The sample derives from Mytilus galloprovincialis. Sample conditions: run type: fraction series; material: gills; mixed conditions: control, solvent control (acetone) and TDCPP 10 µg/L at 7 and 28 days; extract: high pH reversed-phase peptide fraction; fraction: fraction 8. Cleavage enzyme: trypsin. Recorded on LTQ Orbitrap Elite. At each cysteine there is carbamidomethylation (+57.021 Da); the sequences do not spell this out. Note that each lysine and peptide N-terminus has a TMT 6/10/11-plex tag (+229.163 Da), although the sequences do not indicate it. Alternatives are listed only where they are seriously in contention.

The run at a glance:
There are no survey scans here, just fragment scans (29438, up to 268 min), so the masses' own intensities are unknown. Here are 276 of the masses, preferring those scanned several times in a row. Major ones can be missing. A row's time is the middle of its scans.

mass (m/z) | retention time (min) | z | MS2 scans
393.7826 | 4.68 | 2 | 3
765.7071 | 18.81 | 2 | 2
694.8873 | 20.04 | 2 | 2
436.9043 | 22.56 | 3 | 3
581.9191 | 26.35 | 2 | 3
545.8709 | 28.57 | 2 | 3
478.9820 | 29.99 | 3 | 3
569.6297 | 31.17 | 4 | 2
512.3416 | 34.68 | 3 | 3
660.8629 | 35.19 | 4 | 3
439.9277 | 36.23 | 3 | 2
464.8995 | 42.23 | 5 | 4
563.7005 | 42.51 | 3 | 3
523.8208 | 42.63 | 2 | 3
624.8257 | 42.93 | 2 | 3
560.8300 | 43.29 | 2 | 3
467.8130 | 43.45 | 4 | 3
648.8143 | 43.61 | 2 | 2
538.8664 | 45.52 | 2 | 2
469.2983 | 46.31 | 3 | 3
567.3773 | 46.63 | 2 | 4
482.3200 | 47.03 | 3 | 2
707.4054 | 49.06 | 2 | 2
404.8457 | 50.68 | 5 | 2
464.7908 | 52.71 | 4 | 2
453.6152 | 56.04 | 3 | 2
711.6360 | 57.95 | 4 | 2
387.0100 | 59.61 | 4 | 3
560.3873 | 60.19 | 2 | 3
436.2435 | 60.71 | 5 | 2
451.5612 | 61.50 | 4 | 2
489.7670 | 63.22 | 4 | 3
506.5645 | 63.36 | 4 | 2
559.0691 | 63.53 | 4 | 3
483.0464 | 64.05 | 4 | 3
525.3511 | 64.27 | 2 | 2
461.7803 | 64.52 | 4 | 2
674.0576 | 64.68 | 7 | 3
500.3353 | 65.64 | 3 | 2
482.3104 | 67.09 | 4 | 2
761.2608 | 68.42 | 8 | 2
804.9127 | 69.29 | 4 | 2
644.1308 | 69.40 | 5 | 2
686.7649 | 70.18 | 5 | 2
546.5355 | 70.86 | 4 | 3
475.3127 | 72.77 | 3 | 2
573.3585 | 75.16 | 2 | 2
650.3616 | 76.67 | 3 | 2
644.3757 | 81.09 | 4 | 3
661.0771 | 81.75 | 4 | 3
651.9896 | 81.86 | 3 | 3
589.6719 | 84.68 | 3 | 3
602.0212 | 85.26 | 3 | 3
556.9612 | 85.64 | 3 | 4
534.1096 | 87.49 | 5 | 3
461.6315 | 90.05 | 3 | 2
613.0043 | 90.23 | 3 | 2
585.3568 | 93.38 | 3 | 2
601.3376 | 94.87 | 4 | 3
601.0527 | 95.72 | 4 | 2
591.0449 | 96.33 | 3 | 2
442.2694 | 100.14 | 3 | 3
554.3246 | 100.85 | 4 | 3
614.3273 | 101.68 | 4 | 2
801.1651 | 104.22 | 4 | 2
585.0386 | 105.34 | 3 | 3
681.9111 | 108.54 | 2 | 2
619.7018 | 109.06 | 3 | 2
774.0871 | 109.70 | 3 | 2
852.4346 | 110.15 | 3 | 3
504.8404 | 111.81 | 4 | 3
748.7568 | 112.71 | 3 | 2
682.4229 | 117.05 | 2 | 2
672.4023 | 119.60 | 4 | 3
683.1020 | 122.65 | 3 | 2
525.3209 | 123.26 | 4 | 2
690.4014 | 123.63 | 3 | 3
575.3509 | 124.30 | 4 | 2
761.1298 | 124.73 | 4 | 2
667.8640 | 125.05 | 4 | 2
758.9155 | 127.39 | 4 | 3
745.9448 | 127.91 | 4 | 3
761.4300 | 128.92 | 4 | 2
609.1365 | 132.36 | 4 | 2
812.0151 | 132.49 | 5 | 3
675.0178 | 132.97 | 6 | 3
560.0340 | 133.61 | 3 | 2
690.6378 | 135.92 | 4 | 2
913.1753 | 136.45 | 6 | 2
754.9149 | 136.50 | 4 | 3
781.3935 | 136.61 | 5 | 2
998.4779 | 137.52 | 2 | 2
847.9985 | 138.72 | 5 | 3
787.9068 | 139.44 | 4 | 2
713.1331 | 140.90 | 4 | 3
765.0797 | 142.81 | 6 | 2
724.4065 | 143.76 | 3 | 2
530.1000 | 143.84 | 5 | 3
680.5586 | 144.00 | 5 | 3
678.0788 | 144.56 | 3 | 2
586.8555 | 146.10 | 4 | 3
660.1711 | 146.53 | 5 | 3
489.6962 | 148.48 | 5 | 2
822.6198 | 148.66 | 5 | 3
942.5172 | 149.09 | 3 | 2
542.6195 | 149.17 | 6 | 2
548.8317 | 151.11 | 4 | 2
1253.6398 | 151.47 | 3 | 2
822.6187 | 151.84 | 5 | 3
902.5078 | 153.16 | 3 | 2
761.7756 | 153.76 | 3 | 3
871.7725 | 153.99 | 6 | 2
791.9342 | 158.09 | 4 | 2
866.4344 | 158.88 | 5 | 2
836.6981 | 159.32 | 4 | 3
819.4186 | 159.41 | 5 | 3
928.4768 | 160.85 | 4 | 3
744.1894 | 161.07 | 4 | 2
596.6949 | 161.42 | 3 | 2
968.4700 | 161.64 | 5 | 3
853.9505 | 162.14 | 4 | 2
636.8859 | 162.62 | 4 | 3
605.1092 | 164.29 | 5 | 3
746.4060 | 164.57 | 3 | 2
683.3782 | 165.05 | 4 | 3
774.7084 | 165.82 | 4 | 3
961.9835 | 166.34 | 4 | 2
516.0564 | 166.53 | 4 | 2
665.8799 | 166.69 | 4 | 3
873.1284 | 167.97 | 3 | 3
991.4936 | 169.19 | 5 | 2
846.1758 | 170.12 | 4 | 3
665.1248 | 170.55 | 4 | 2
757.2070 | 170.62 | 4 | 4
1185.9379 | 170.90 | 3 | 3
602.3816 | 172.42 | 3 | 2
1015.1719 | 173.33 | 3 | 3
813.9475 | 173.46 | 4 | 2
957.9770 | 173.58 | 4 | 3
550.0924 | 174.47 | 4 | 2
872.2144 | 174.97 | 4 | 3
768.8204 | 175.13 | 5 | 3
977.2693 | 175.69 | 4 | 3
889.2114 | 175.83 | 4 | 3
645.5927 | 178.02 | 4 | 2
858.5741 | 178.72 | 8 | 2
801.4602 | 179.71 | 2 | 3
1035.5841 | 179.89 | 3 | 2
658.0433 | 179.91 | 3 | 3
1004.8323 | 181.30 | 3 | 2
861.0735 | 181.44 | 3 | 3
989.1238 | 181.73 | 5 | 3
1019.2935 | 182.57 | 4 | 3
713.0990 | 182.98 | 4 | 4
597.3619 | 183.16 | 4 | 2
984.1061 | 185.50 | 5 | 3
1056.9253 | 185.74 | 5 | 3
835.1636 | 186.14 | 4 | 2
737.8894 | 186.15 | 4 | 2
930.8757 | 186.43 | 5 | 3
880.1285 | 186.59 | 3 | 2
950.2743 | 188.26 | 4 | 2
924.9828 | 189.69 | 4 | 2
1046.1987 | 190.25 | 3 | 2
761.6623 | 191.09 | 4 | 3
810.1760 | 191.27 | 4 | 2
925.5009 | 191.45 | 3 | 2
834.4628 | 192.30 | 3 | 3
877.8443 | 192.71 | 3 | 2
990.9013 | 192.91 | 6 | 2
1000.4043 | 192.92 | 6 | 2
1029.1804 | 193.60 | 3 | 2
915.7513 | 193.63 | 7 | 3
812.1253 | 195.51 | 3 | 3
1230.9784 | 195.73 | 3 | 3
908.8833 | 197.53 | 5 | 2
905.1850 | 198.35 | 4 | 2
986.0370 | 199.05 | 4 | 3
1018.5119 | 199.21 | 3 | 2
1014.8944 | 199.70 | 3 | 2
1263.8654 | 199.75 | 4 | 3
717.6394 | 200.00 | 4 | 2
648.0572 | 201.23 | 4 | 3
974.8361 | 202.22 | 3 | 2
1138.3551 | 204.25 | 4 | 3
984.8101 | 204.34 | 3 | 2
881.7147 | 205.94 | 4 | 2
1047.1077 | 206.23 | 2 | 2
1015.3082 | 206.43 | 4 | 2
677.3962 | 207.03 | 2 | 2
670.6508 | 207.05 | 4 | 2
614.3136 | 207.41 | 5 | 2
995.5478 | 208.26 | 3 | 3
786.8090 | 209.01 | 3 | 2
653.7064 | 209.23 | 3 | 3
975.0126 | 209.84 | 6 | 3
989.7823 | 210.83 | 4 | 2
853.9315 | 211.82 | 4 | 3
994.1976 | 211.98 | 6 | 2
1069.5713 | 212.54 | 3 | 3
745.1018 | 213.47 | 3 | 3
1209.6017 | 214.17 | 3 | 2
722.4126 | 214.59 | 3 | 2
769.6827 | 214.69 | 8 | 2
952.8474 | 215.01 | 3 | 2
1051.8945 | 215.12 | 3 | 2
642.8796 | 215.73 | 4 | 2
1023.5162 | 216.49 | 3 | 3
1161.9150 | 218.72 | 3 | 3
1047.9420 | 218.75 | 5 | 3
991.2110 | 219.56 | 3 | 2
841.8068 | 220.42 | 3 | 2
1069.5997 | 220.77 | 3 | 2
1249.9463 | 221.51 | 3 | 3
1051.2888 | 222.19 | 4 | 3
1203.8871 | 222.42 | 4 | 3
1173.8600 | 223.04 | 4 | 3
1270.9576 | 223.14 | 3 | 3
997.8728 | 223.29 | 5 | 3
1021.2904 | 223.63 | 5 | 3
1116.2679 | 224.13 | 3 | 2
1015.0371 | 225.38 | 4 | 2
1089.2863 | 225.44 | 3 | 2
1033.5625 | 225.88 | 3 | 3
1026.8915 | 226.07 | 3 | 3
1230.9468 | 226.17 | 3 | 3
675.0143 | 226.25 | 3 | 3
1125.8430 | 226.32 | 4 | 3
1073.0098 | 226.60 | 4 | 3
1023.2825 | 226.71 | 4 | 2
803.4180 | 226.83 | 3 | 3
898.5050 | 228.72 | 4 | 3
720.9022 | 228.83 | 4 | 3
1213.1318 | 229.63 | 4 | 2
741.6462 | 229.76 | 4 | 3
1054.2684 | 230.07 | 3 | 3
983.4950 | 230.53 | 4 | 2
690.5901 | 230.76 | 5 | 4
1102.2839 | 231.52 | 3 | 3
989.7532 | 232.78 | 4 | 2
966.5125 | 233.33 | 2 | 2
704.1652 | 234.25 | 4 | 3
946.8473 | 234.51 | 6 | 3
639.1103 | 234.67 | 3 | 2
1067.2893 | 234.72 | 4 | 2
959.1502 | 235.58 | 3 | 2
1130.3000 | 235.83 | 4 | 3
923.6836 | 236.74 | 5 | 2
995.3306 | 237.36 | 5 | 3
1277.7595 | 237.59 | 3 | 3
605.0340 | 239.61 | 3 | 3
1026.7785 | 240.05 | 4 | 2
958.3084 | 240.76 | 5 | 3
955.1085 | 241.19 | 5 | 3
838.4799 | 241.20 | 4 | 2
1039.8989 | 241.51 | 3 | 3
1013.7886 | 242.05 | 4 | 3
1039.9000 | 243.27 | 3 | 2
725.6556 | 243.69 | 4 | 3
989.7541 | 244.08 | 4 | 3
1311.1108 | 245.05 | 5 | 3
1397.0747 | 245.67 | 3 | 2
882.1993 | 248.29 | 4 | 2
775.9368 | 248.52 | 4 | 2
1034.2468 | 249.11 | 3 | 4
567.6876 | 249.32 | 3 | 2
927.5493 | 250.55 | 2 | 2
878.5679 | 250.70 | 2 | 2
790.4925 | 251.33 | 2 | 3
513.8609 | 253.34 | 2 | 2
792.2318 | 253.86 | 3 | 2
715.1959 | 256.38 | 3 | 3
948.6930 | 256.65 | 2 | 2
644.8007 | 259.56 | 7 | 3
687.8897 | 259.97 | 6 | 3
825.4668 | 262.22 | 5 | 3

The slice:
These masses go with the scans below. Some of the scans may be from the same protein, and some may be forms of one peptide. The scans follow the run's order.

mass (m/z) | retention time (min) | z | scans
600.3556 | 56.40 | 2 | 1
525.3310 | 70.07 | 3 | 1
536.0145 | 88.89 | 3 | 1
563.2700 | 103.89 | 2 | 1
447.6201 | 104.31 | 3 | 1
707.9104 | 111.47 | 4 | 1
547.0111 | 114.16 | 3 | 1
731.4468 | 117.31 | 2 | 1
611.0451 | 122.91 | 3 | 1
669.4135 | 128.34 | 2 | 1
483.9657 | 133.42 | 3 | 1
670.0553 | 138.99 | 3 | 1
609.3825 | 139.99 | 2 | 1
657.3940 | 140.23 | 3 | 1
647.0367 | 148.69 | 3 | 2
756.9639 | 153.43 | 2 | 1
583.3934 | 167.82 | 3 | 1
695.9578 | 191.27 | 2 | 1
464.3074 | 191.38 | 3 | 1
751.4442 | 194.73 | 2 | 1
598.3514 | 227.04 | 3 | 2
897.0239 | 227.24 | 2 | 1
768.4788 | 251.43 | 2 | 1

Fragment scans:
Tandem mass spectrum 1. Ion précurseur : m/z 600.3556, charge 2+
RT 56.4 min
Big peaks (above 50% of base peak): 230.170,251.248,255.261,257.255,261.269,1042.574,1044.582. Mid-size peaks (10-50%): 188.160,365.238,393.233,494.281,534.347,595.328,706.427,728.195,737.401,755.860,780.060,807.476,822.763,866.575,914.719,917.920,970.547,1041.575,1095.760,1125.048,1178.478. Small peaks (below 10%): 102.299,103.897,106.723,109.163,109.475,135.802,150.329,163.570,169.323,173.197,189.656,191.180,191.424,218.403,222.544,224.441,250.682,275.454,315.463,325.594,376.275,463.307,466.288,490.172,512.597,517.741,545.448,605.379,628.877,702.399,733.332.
Fragment ions: {"230.170": "whole tag", "807.476": "y6", "393.233": "b1", "737.401": "b5", "706.427": "y5", "534.347": "y3", "494.281": "b2", "595.328": "b3", "365.238": "a1", "605.379": "y4", "466.288": "a2", "463.307": "y2", "376.275": "y1"}
Shortlist:
#1 YTTAASK: 99%
Source protein: Tropomyosin (P91958)

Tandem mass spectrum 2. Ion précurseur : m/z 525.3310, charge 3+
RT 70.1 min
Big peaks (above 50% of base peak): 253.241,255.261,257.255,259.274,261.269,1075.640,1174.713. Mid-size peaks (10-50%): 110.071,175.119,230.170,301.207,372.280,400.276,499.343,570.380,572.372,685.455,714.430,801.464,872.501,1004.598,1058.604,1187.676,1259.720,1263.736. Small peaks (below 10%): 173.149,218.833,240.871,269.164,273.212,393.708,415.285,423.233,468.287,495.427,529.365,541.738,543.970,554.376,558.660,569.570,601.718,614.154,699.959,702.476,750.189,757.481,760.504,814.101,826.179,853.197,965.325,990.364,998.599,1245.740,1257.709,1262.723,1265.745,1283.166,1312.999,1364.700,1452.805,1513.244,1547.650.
Fragment ions: {"1075.640": "y9", "1174.713": "y10", "230.170": "whole tag", "1004.598": "y8", "572.372": "y3-NH3", "499.343": "b3", "400.276": "b2", "801.464": "b7", "301.207": "b1", "872.501": "b8", "175.119": "y1", "685.455": "y4-NH3", "570.380": "b4", "714.430": "b6", "1058.604": "y9-NH3", "372.280": "a2", "273.212": "a1", "702.476": "y4"}
Shortlist:
#1 AVVASGSALGKR: 99%
Source protein: Adenylate kinase (MGAL_10B014075, A0A8B6GKD6)

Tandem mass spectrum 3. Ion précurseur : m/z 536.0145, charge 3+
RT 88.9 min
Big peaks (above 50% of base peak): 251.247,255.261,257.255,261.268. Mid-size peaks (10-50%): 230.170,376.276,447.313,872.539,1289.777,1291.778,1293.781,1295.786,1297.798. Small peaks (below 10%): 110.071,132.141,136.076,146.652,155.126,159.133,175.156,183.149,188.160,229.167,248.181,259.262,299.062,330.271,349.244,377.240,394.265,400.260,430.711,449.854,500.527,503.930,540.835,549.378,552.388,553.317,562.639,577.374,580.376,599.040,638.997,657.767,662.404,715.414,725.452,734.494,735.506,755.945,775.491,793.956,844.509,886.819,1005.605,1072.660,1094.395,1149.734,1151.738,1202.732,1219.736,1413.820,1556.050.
Fragment ions: {"230.170": "whole tag", "872.539": "y6", "447.313": "y2", "376.276": "y1", "662.404": "y4", "377.240": "b1", "349.244": "a1", "734.494": "b2", "775.491": "y5"}
Shortlist:
#1 FKPLSQAK: 90%
Source protein: Phenylalanyl-tRNA synthetase beta chain (MGAL_10B005185, A0A8B6HDM8)

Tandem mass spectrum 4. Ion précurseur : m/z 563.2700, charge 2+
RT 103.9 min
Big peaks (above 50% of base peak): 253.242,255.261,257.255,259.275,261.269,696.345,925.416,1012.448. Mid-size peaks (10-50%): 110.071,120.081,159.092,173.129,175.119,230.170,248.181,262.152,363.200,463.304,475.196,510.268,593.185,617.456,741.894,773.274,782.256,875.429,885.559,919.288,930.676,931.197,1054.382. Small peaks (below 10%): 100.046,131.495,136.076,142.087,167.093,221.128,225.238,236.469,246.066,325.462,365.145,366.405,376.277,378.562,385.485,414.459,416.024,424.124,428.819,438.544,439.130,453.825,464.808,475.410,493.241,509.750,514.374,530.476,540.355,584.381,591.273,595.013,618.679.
Fragment ions: -
Shortlist: no reliable match

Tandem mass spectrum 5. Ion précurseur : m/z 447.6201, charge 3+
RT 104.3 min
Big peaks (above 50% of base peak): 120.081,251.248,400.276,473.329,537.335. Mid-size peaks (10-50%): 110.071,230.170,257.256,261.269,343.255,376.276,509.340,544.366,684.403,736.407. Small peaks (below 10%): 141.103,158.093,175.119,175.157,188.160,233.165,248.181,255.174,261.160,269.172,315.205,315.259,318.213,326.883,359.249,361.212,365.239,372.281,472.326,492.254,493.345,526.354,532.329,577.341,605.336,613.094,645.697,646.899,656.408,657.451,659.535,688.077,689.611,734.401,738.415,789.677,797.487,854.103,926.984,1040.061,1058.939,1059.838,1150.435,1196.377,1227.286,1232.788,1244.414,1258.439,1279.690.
Fragment ions: {"120.081": "F immonium", "537.335": "b3", "473.329": "y2", "400.276": "b2", "376.276": "y1", "110.071": "H immonium", "230.170": "whole tag", "509.340": "a3", "544.366": "y3", "684.403": "b4", "343.255": "b1", "656.408": "a4", "657.451": "y4", "233.165": "int(FL-CO)", "315.259": "a1", "372.281": "a2", "261.160": "int(FL)", "797.487": "b5", "359.249": "y1-NH3", "269.172": "b3²⁺", "526.354": "y3-H2O"}
Shortlist:
#1 LGHFLAPK: 99%
Source protein: Ras GTPase-activating-like protein IQGAP1 (MGAL_10B071058, A0A8B6EJ05)

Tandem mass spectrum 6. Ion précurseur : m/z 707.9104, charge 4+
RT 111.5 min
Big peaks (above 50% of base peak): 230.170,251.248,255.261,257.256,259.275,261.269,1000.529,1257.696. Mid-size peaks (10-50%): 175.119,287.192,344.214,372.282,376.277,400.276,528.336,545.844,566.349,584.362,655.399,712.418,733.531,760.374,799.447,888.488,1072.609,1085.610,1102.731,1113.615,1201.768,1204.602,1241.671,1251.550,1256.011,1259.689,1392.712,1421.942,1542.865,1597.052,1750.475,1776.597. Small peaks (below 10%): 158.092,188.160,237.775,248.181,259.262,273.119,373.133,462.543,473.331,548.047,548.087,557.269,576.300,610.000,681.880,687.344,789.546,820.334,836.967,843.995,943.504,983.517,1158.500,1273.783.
Fragment ions: {"1000.529": "b10", "230.170": "whole tag", "712.418": "b6", "400.276": "b2", "376.277": "y1", "584.362": "b4", "655.399": "b5", "372.282": "a2", "733.531": "y2", "1085.610": "a11", "1113.615": "b11", "799.447": "b7", "566.349": "b4-H2O", "1102.731": "y5", "287.192": "b1", "1241.671": "b12", "943.504": "b9", "273.119": "int(NSA)"}
Shortlist:
#1 GIPSAGSSGGLQNNSAVQQLKK: 99%
Source protein: Programmed cell death 6-interacting protein (MGAL_10B068196, A0A8B6D9E3)

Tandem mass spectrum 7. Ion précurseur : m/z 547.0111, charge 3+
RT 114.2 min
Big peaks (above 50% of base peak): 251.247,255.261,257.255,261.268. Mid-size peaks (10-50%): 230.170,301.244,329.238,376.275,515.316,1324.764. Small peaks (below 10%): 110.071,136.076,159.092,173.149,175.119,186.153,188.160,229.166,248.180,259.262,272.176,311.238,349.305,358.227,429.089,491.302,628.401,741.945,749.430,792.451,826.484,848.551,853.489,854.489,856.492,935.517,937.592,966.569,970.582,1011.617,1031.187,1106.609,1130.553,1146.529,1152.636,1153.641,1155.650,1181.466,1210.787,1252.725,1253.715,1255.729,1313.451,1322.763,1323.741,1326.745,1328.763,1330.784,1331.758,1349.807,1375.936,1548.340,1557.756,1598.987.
Fragment ions: {"230.170": "whole tag", "329.238": "b1", "376.275": "y1", "301.244": "a1", "515.316": "b2", "1011.617": "y4", "159.092": "W immonium", "491.302": "y2", "628.401": "b3", "848.551": "y3", "136.076": "Y immonium"}
Shortlist:
#1 VWLYKDK: 90%
Source protein: Uncharacterized protein (MGAL_10B081352, A0A8B6CR89)

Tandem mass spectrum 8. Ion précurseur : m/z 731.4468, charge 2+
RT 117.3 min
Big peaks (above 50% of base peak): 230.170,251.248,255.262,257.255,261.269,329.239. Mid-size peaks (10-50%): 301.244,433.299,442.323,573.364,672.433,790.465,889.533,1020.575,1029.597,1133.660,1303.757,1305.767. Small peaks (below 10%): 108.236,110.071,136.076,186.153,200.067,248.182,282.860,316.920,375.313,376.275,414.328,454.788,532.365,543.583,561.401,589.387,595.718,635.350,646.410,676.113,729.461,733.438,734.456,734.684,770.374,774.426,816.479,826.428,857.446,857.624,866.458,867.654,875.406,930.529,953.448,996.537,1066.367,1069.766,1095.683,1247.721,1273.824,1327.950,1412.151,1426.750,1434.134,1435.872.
Fragment ions: {"230.170": "whole tag", "329.239": "b1", "790.465": "y7", "573.364": "b3", "301.244": "a1", "442.323": "b2", "1020.575": "y9", "1133.660": "y10", "889.533": "y8", "672.433": "b4", "433.299": "y2", "1029.597": "b9", "729.461": "b5", "589.387": "y4", "733.438": "y6", "376.275": "y1", "930.529": "b8", "646.410": "y5", "816.479": "b6", "414.328": "a2", "532.365": "y3"}
Shortlist:
#1 VIMVGSGGVGK: 99%
Source protein: small monomeric GTPase (MGAL_10B004323, A0A8B6BKG8)

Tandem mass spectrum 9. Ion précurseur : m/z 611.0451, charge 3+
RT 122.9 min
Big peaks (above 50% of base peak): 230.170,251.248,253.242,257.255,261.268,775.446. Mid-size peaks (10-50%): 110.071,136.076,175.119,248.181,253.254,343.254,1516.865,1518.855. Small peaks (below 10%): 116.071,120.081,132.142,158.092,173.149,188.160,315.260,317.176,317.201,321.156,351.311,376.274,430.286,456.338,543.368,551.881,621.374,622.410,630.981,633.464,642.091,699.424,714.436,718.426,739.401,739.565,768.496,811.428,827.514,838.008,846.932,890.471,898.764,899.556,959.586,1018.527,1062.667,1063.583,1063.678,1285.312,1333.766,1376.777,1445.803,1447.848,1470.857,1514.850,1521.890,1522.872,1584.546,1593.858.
Fragment ions: {"775.446": "y7", "230.170": "whole tag", "175.119": "y1", "343.254": "b1", "136.076": "Y immonium", "315.260": "a1", "1018.527": "y9", "890.471": "y8", "456.338": "b2", "1470.857": "y11-H2O", "718.426": "y6", "321.156": "y2-NH3", "621.374": "y5", "158.092": "y1-NH3"}
Shortlist:
#1 IIKQDGPLGLYR: 99%
Source protein: Solute carrier family 25 (Mitochondrial phosphate transporter), member 23/24/25/41 (MGAL_10B016271, A0A8B6GJA5)

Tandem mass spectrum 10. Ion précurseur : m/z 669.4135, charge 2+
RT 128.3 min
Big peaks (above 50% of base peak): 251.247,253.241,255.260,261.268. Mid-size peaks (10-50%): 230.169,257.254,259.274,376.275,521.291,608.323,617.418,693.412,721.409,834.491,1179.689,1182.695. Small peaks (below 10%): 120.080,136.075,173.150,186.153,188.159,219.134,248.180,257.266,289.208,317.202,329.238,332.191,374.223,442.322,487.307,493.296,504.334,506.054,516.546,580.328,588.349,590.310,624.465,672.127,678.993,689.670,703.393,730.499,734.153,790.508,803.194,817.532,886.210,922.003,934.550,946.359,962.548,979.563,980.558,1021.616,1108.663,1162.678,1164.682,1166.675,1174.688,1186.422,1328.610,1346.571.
Fragment ions: {"230.169": "whole tag", "608.323": "b4", "834.491": "b6", "721.409": "b5", "617.418": "y3", "693.412": "a5", "376.275": "y1", "521.291": "b3", "504.334": "y2", "817.532": "y5", "1021.616": "y7", "493.296": "a3", "962.548": "b7", "580.328": "a4", "317.202": "b1", "374.223": "b2", "590.310": "b4-H2O", "730.499": "y4", "703.393": "b5-H2O", "289.208": "a1", "487.307": "y2-NH3", "120.080": "F immonium", "934.550": "a7"}
Shortlist:
#1 SGFSILQK: 99%
Source protein: Nucleoside diphosphate kinase homolog 5 (MGAL_10B026190, A0A8B6DBB7)

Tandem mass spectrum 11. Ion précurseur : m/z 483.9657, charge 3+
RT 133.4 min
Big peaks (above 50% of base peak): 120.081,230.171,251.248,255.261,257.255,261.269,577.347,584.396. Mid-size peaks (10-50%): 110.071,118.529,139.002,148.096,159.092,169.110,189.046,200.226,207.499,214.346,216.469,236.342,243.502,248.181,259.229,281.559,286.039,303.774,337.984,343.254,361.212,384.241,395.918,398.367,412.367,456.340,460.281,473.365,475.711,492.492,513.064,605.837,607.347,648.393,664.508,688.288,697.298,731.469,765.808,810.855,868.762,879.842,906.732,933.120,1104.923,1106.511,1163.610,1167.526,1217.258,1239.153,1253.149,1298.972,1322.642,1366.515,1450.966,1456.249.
Fragment ions: {"584.396": "b3", "120.081": "F immonium", "230.171": "whole tag", "577.347": "y3", "456.340": "b2", "648.393": "y4", "731.469": "b4", "343.254": "b1"}
Shortlist:
#1 ILQFAASNK: 99%
Source protein: Ras GTPase-activating-like protein IQGAP1 (MGAL_10B071058, A0A8B6EJ05)

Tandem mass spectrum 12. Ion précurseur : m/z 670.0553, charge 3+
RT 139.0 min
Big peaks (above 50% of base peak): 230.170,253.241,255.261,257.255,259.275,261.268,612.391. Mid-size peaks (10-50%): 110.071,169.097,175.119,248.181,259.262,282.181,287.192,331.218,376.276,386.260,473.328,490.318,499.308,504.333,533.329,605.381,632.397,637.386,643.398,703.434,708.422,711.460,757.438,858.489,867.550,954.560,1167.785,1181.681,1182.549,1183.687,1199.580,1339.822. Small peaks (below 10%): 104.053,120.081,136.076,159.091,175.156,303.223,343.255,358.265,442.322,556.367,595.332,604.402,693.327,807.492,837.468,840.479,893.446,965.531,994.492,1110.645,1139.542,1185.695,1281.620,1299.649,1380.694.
Fragment ions: {"230.170": "whole tag", "376.276": "y1", "605.381": "y4", "504.333": "y3", "858.489": "b6", "757.438": "b5", "643.398": "b4", "556.367": "b3", "358.265": "y1-H2O", "840.479": "b6-H2O", "343.255": "b1", "104.053": "M immonium", "442.322": "b2", "837.468": "y6"}
Shortlist:
#1 IVNSNTVTLTMTGAK: 90%
Source protein: Hemicentin (MGAL_10B039176, A0A8B6HCL2)

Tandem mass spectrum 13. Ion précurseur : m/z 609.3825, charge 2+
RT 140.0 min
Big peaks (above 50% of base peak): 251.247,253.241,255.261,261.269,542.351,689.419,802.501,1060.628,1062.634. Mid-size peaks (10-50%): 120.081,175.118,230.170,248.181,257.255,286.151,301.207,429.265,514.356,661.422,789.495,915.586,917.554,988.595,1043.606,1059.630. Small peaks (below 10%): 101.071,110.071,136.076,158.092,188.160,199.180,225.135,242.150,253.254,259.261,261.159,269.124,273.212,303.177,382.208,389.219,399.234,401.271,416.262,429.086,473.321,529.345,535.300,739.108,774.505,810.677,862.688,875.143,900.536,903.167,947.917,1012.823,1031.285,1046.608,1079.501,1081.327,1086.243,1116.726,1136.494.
Fragment ions: {"689.419": "b4", "542.351": "b3", "802.501": "b5", "230.170": "whole tag", "175.118": "y1", "120.081": "F immonium", "429.265": "b2", "917.554": "y7", "915.586": "b6", "301.207": "b1", "286.151": "y2-NH3", "514.356": "a3", "789.495": "y6", "661.422": "a4", "273.212": "a1", "303.177": "y2", "101.071": "Q immonium", "774.505": "a5", "158.092": "y1-NH3", "399.234": "y3-NH3", "401.271": "a2", "389.219": "int(QLF)", "529.345": "y4", "416.262": "y3", "900.536": "y7-NH3"}
Shortlist:
#1 AQLFLLQR: 99%
Source protein: Uncharacterized protein (MGAL_10B026103, A0A8B6G582)

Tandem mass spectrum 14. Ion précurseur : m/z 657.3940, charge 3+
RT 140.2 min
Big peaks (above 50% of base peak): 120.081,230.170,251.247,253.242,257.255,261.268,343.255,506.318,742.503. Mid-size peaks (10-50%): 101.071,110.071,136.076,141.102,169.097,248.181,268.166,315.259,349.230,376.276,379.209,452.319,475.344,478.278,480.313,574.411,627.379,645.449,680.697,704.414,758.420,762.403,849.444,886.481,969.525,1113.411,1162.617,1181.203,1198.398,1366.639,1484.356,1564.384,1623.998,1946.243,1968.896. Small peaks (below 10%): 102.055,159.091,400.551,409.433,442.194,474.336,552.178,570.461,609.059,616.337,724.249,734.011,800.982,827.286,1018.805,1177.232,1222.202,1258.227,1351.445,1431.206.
Fragment ions: {"742.503": "y5", "230.170": "whole tag", "343.255": "b1", "120.081": "F immonium", "480.313": "b2", "376.276": "y1", "758.420": "b4", "627.379": "b3", "110.071": "H immonium", "475.344": "y2", "645.449": "y4", "574.411": "y3", "886.481": "b5", "315.259": "a1", "101.071": "Q immonium", "969.525": "b6-H2O", "452.319": "a2", "268.166": "int(PAV)"}
Shortlist:
#1 LHFMQTQIPAVVK: 99%
Source protein: Ras GTPase-activating-like protein IQGAP1 (MGAL_10B071058, A0A8B6EJ05)

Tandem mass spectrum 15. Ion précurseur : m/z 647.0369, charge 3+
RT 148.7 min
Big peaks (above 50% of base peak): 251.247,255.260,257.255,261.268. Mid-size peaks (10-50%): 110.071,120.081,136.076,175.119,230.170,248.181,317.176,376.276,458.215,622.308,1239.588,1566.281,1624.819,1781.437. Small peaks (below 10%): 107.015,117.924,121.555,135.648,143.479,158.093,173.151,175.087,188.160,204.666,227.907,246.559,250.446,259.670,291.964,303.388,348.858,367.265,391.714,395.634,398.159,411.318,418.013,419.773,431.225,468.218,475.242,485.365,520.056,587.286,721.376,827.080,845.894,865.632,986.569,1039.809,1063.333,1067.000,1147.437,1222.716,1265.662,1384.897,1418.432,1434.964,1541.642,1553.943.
Fragment ions: {"120.081": "F immonium", "230.170": "whole tag", "622.308": "y5", "175.119": "y1", "1239.588": "y11", "458.215": "y4-NH3", "721.376": "y6", "475.242": "y4", "158.093": "y1-NH3"}
Shortlist:
#1 KLGAENFVFWGGR: 90%
Source protein: Xylose isomerase (MGAL_10B043356, A0A8B6FK68)

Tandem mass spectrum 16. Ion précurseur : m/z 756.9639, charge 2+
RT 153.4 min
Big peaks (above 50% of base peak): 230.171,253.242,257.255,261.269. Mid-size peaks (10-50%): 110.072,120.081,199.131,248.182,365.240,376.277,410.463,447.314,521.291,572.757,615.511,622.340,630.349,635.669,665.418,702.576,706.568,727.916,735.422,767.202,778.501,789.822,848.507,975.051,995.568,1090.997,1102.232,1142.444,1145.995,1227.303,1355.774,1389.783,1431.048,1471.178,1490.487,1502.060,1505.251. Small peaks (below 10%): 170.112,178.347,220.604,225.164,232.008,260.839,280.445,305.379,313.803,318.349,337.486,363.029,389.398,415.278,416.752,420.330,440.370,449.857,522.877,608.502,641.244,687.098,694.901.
Fragment ions: {"230.171": "whole tag", "848.507": "b5", "735.422": "b4", "622.340": "b3", "665.418": "y4", "778.501": "y5", "120.081": "F immonium", "521.291": "b2", "995.568": "b6", "365.240": "a1", "447.314": "y2", "376.277": "y1"}
Shortlist:
#1 YQTLLFAAK: 99%
Source protein: Ras GTPase-activating-like protein IQGAP1 (MGAL_10B071058, A0A8B6EJ05)

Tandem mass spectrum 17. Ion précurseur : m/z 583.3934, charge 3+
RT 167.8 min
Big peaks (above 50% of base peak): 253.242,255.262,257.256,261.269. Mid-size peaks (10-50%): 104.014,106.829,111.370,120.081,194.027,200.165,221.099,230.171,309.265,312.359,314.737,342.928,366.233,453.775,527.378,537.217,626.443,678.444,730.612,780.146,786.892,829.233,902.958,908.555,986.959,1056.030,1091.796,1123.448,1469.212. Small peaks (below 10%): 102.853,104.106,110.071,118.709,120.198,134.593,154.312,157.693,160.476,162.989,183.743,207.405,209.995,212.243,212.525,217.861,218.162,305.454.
Fragment ions: {"230.171": "whole tag", "527.378": "b3", "626.443": "b4", "678.444": "b8-NH3²⁺", "120.081": "F immonium"}
Shortlist:
#1 ALLVFLEKK: 85%
Source protein: Phenylalanyl-tRNA synthetase beta chain (MGAL_10B005185, A0A8B6HDM8)

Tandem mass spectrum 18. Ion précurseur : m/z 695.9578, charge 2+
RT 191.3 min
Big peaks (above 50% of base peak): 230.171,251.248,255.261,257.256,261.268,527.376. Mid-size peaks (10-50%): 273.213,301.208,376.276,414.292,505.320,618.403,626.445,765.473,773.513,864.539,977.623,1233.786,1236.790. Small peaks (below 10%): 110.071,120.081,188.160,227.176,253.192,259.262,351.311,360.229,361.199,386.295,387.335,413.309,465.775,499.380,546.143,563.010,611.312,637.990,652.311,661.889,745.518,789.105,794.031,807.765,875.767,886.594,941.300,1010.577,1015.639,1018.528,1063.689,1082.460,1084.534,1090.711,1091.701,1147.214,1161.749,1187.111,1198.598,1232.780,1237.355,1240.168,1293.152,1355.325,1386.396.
Fragment ions: {"527.376": "b3", "230.171": "whole tag", "414.292": "b2", "626.445": "b4", "301.208": "b1", "765.473": "y4", "773.513": "b5", "864.539": "y5", "618.403": "y3", "977.623": "y6", "273.213": "a1", "376.276": "y1", "505.320": "y2", "386.295": "a2", "886.594": "b6", "499.380": "a3", "120.081": "F immonium", "1090.711": "y7", "1015.639": "b7", "227.176": "int(LL)", "745.518": "a5", "360.229": "int(LVF)"}
Shortlist:
#1 ALLVFLEK: 99%
Source protein: Phenylalanyl-tRNA synthetase beta chain (MGAL_10B005185, A0A8B6HDM8)

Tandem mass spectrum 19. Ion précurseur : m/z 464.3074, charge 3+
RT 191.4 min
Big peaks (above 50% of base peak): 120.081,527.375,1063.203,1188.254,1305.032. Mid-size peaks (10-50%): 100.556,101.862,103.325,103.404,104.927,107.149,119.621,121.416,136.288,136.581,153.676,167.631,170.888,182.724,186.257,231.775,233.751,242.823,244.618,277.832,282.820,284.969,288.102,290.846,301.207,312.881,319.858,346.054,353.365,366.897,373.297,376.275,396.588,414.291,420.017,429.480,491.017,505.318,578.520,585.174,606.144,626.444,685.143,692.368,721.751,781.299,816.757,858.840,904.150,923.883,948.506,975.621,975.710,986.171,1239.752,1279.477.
Same neutral mass as scan 18, in a different charge state and at about the same time. Recurring here: that scan's b1, b2, b3, b4, y1 and y2.
Fragment ions: {"120.081": "F immonium", "527.375": "b3", "505.318": "y2", "626.444": "b4", "376.275": "y1", "414.291": "b2", "301.207": "b1"}
Shortlist:
#1 ALLVFLEK: 98%
Source protein: Phenylalanyl-tRNA synthetase beta chain (MGAL_10B005185, A0A8B6HDM8)

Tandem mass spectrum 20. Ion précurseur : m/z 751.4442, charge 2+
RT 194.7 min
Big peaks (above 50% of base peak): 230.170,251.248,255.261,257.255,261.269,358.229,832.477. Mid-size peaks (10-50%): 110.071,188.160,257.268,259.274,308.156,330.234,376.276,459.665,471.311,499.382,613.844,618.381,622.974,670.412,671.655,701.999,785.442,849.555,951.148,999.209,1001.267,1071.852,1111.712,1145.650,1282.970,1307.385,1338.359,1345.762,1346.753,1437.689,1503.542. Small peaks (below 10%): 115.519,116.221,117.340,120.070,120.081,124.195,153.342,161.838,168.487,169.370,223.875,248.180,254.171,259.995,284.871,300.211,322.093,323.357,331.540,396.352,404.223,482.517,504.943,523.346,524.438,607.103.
Fragment ions: {"230.170": "whole tag", "832.477": "b5", "358.229": "b1", "330.234": "a1", "471.311": "b2", "785.442": "y4", "618.381": "b3", "670.412": "y3", "376.276": "y1", "523.346": "y2", "120.081": "F immonium"}
Shortlist:
#1 QLFVDFFK: 99%
Source protein: Alanine--tRNA ligase (MGAL_10B044432, A0A8B6C9A5)

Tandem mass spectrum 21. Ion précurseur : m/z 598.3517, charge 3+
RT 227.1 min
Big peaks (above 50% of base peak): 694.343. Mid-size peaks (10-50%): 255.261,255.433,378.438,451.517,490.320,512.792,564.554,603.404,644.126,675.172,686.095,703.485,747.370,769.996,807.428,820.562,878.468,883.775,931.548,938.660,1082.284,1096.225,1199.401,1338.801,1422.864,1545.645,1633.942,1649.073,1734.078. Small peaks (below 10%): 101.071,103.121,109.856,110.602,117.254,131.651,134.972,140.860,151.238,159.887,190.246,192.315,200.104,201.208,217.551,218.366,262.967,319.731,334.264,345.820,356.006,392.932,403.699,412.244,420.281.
Fragment ions: {"694.343": "b4", "878.468": "b6", "807.428": "b5", "490.320": "y2", "603.404": "y3", "420.281": "a2", "101.071": "Q immonium"}
Shortlist:
#1 AFMDLAQAILNK: 90%
Source protein: Ras-related protein Rab-10 (MGAL_10B063610, A0A8B6E2U8)

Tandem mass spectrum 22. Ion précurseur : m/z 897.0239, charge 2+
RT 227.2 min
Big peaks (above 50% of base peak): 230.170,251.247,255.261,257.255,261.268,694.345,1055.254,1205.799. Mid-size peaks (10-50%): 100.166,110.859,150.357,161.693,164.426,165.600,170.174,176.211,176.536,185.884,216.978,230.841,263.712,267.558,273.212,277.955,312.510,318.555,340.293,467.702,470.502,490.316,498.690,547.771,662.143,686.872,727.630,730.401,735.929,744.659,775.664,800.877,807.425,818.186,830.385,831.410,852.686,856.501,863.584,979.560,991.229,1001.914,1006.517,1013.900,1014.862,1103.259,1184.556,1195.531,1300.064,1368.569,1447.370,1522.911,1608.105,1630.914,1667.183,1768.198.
Same neutral mass as scan 21, at another charge and at about the same time. Shared peaks include that scan's b4, b5 and y2.
Fragment ions: {"230.170": "whole tag", "694.345": "b4", "807.425": "b5", "490.316": "y2", "1006.517": "b7", "273.212": "a1"}
Shortlist:
#1 AFMDLAQAILNK: 90%
Source protein: Ras-related protein Rab-10 (MGAL_10B063610, A0A8B6E2U8)

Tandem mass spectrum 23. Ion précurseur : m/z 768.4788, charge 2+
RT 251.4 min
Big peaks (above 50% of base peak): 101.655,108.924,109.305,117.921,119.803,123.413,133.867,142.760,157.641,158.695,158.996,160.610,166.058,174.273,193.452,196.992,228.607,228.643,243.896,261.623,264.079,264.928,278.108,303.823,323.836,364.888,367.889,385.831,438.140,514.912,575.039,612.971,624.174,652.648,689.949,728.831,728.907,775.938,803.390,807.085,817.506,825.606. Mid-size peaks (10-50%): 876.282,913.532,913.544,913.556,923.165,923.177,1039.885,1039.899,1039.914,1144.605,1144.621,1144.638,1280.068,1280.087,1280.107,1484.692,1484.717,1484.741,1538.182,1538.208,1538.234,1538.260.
Fragment ions: -
Shortlist: none found

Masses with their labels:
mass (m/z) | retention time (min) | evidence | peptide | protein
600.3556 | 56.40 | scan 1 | YTTAASK | Tropomyosin (P91958)
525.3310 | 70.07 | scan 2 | AVVASGSALGKR | Adenylate kinase (A0A8B6GKD6)
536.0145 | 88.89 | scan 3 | FKPLSQAK | Phenylalanyl-tRNA synthetase beta chain (A0A8B6HDM8)
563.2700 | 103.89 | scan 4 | unassigned | -
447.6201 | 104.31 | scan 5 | LGHFLAPK | Ras GTPase-activating-like protein IQGAP1 (A0A8B6EJ05)
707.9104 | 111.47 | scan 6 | GIPSAGSSGGLQNNSAVQQLKK | Programmed cell death 6-interacting protein (A0A8B6D9E3)
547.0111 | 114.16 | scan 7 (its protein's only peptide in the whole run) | VWLYKDK | Uncharacterized protein (A0A8B6CR89) (rests on one peptide)
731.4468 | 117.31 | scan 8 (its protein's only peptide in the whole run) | VIMVGSGGVGK | small monomeric GTPase (A0A8B6BKG8) (rests on one peptide)
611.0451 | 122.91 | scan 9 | IIKQDGPLGLYR | Solute carrier family 25 (Mitochondrial phosphate transporter), member 23/24/25/41 (A0A8B6GJA5)
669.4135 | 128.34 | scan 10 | SGFSILQK | Nucleoside diphosphate kinase homolog 5 (A0A8B6DBB7)
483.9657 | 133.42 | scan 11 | ILQFAASNK | Ras GTPase-activating-like protein IQGAP1 (A0A8B6EJ05)
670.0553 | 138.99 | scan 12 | IVNSNTVTLTMTGAK | Hemicentin (A0A8B6HCL2)
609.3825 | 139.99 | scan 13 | AQLFLLQR | Uncharacterized protein (A0A8B6G582)
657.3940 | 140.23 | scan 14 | LHFMQTQIPAVVK | Ras GTPase-activating-like protein IQGAP1 (A0A8B6EJ05)
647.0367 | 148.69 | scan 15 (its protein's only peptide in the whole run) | KLGAENFVFWGGR | Xylose isomerase (A0A8B6FK68) (rests on one peptide)
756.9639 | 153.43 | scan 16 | YQTLLFAAK | Ras GTPase-activating-like protein IQGAP1 (A0A8B6EJ05)
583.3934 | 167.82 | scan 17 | ALLVFLEKK | Phenylalanyl-tRNA synthetase beta chain (A0A8B6HDM8)
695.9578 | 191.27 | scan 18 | ALLVFLEK | Phenylalanyl-tRNA synthetase beta chain (A0A8B6HDM8)
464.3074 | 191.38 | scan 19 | ALLVFLEK | Phenylalanyl-tRNA synthetase beta chain (A0A8B6HDM8)
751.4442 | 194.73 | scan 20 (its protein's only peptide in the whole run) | QLFVDFFK | Alanine--tRNA ligase (A0A8B6C9A5) (rests on one peptide)
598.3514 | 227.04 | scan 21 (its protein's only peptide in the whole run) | AFMDLAQAILNK | Ras-related protein Rab-10 (A0A8B6E2U8) (rests on one peptide)
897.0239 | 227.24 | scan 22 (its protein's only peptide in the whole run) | AFMDLAQAILNK | Ras-related protein Rab-10 (A0A8B6E2U8) (rests on one peptide)
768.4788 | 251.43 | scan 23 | unassigned | -

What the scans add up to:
- Scans 3, 17, 18 and 19: 3 peptides of Phenylalanyl-tRNA synthetase beta chain (MGAL_10B005185, A0A8B6HDM8). These scans cover residues 73-81 and 172-179 of its 206 residues.
- Scans 5, 11, 14 and 16: 4 peptides of Ras GTPase-activating-like protein IQGAP1 (MGAL_10B071058, A0A8B6EJ05). These scans cover residues 82-89, 259-267, 776-788 and 1230-1238 of its 1665 residues.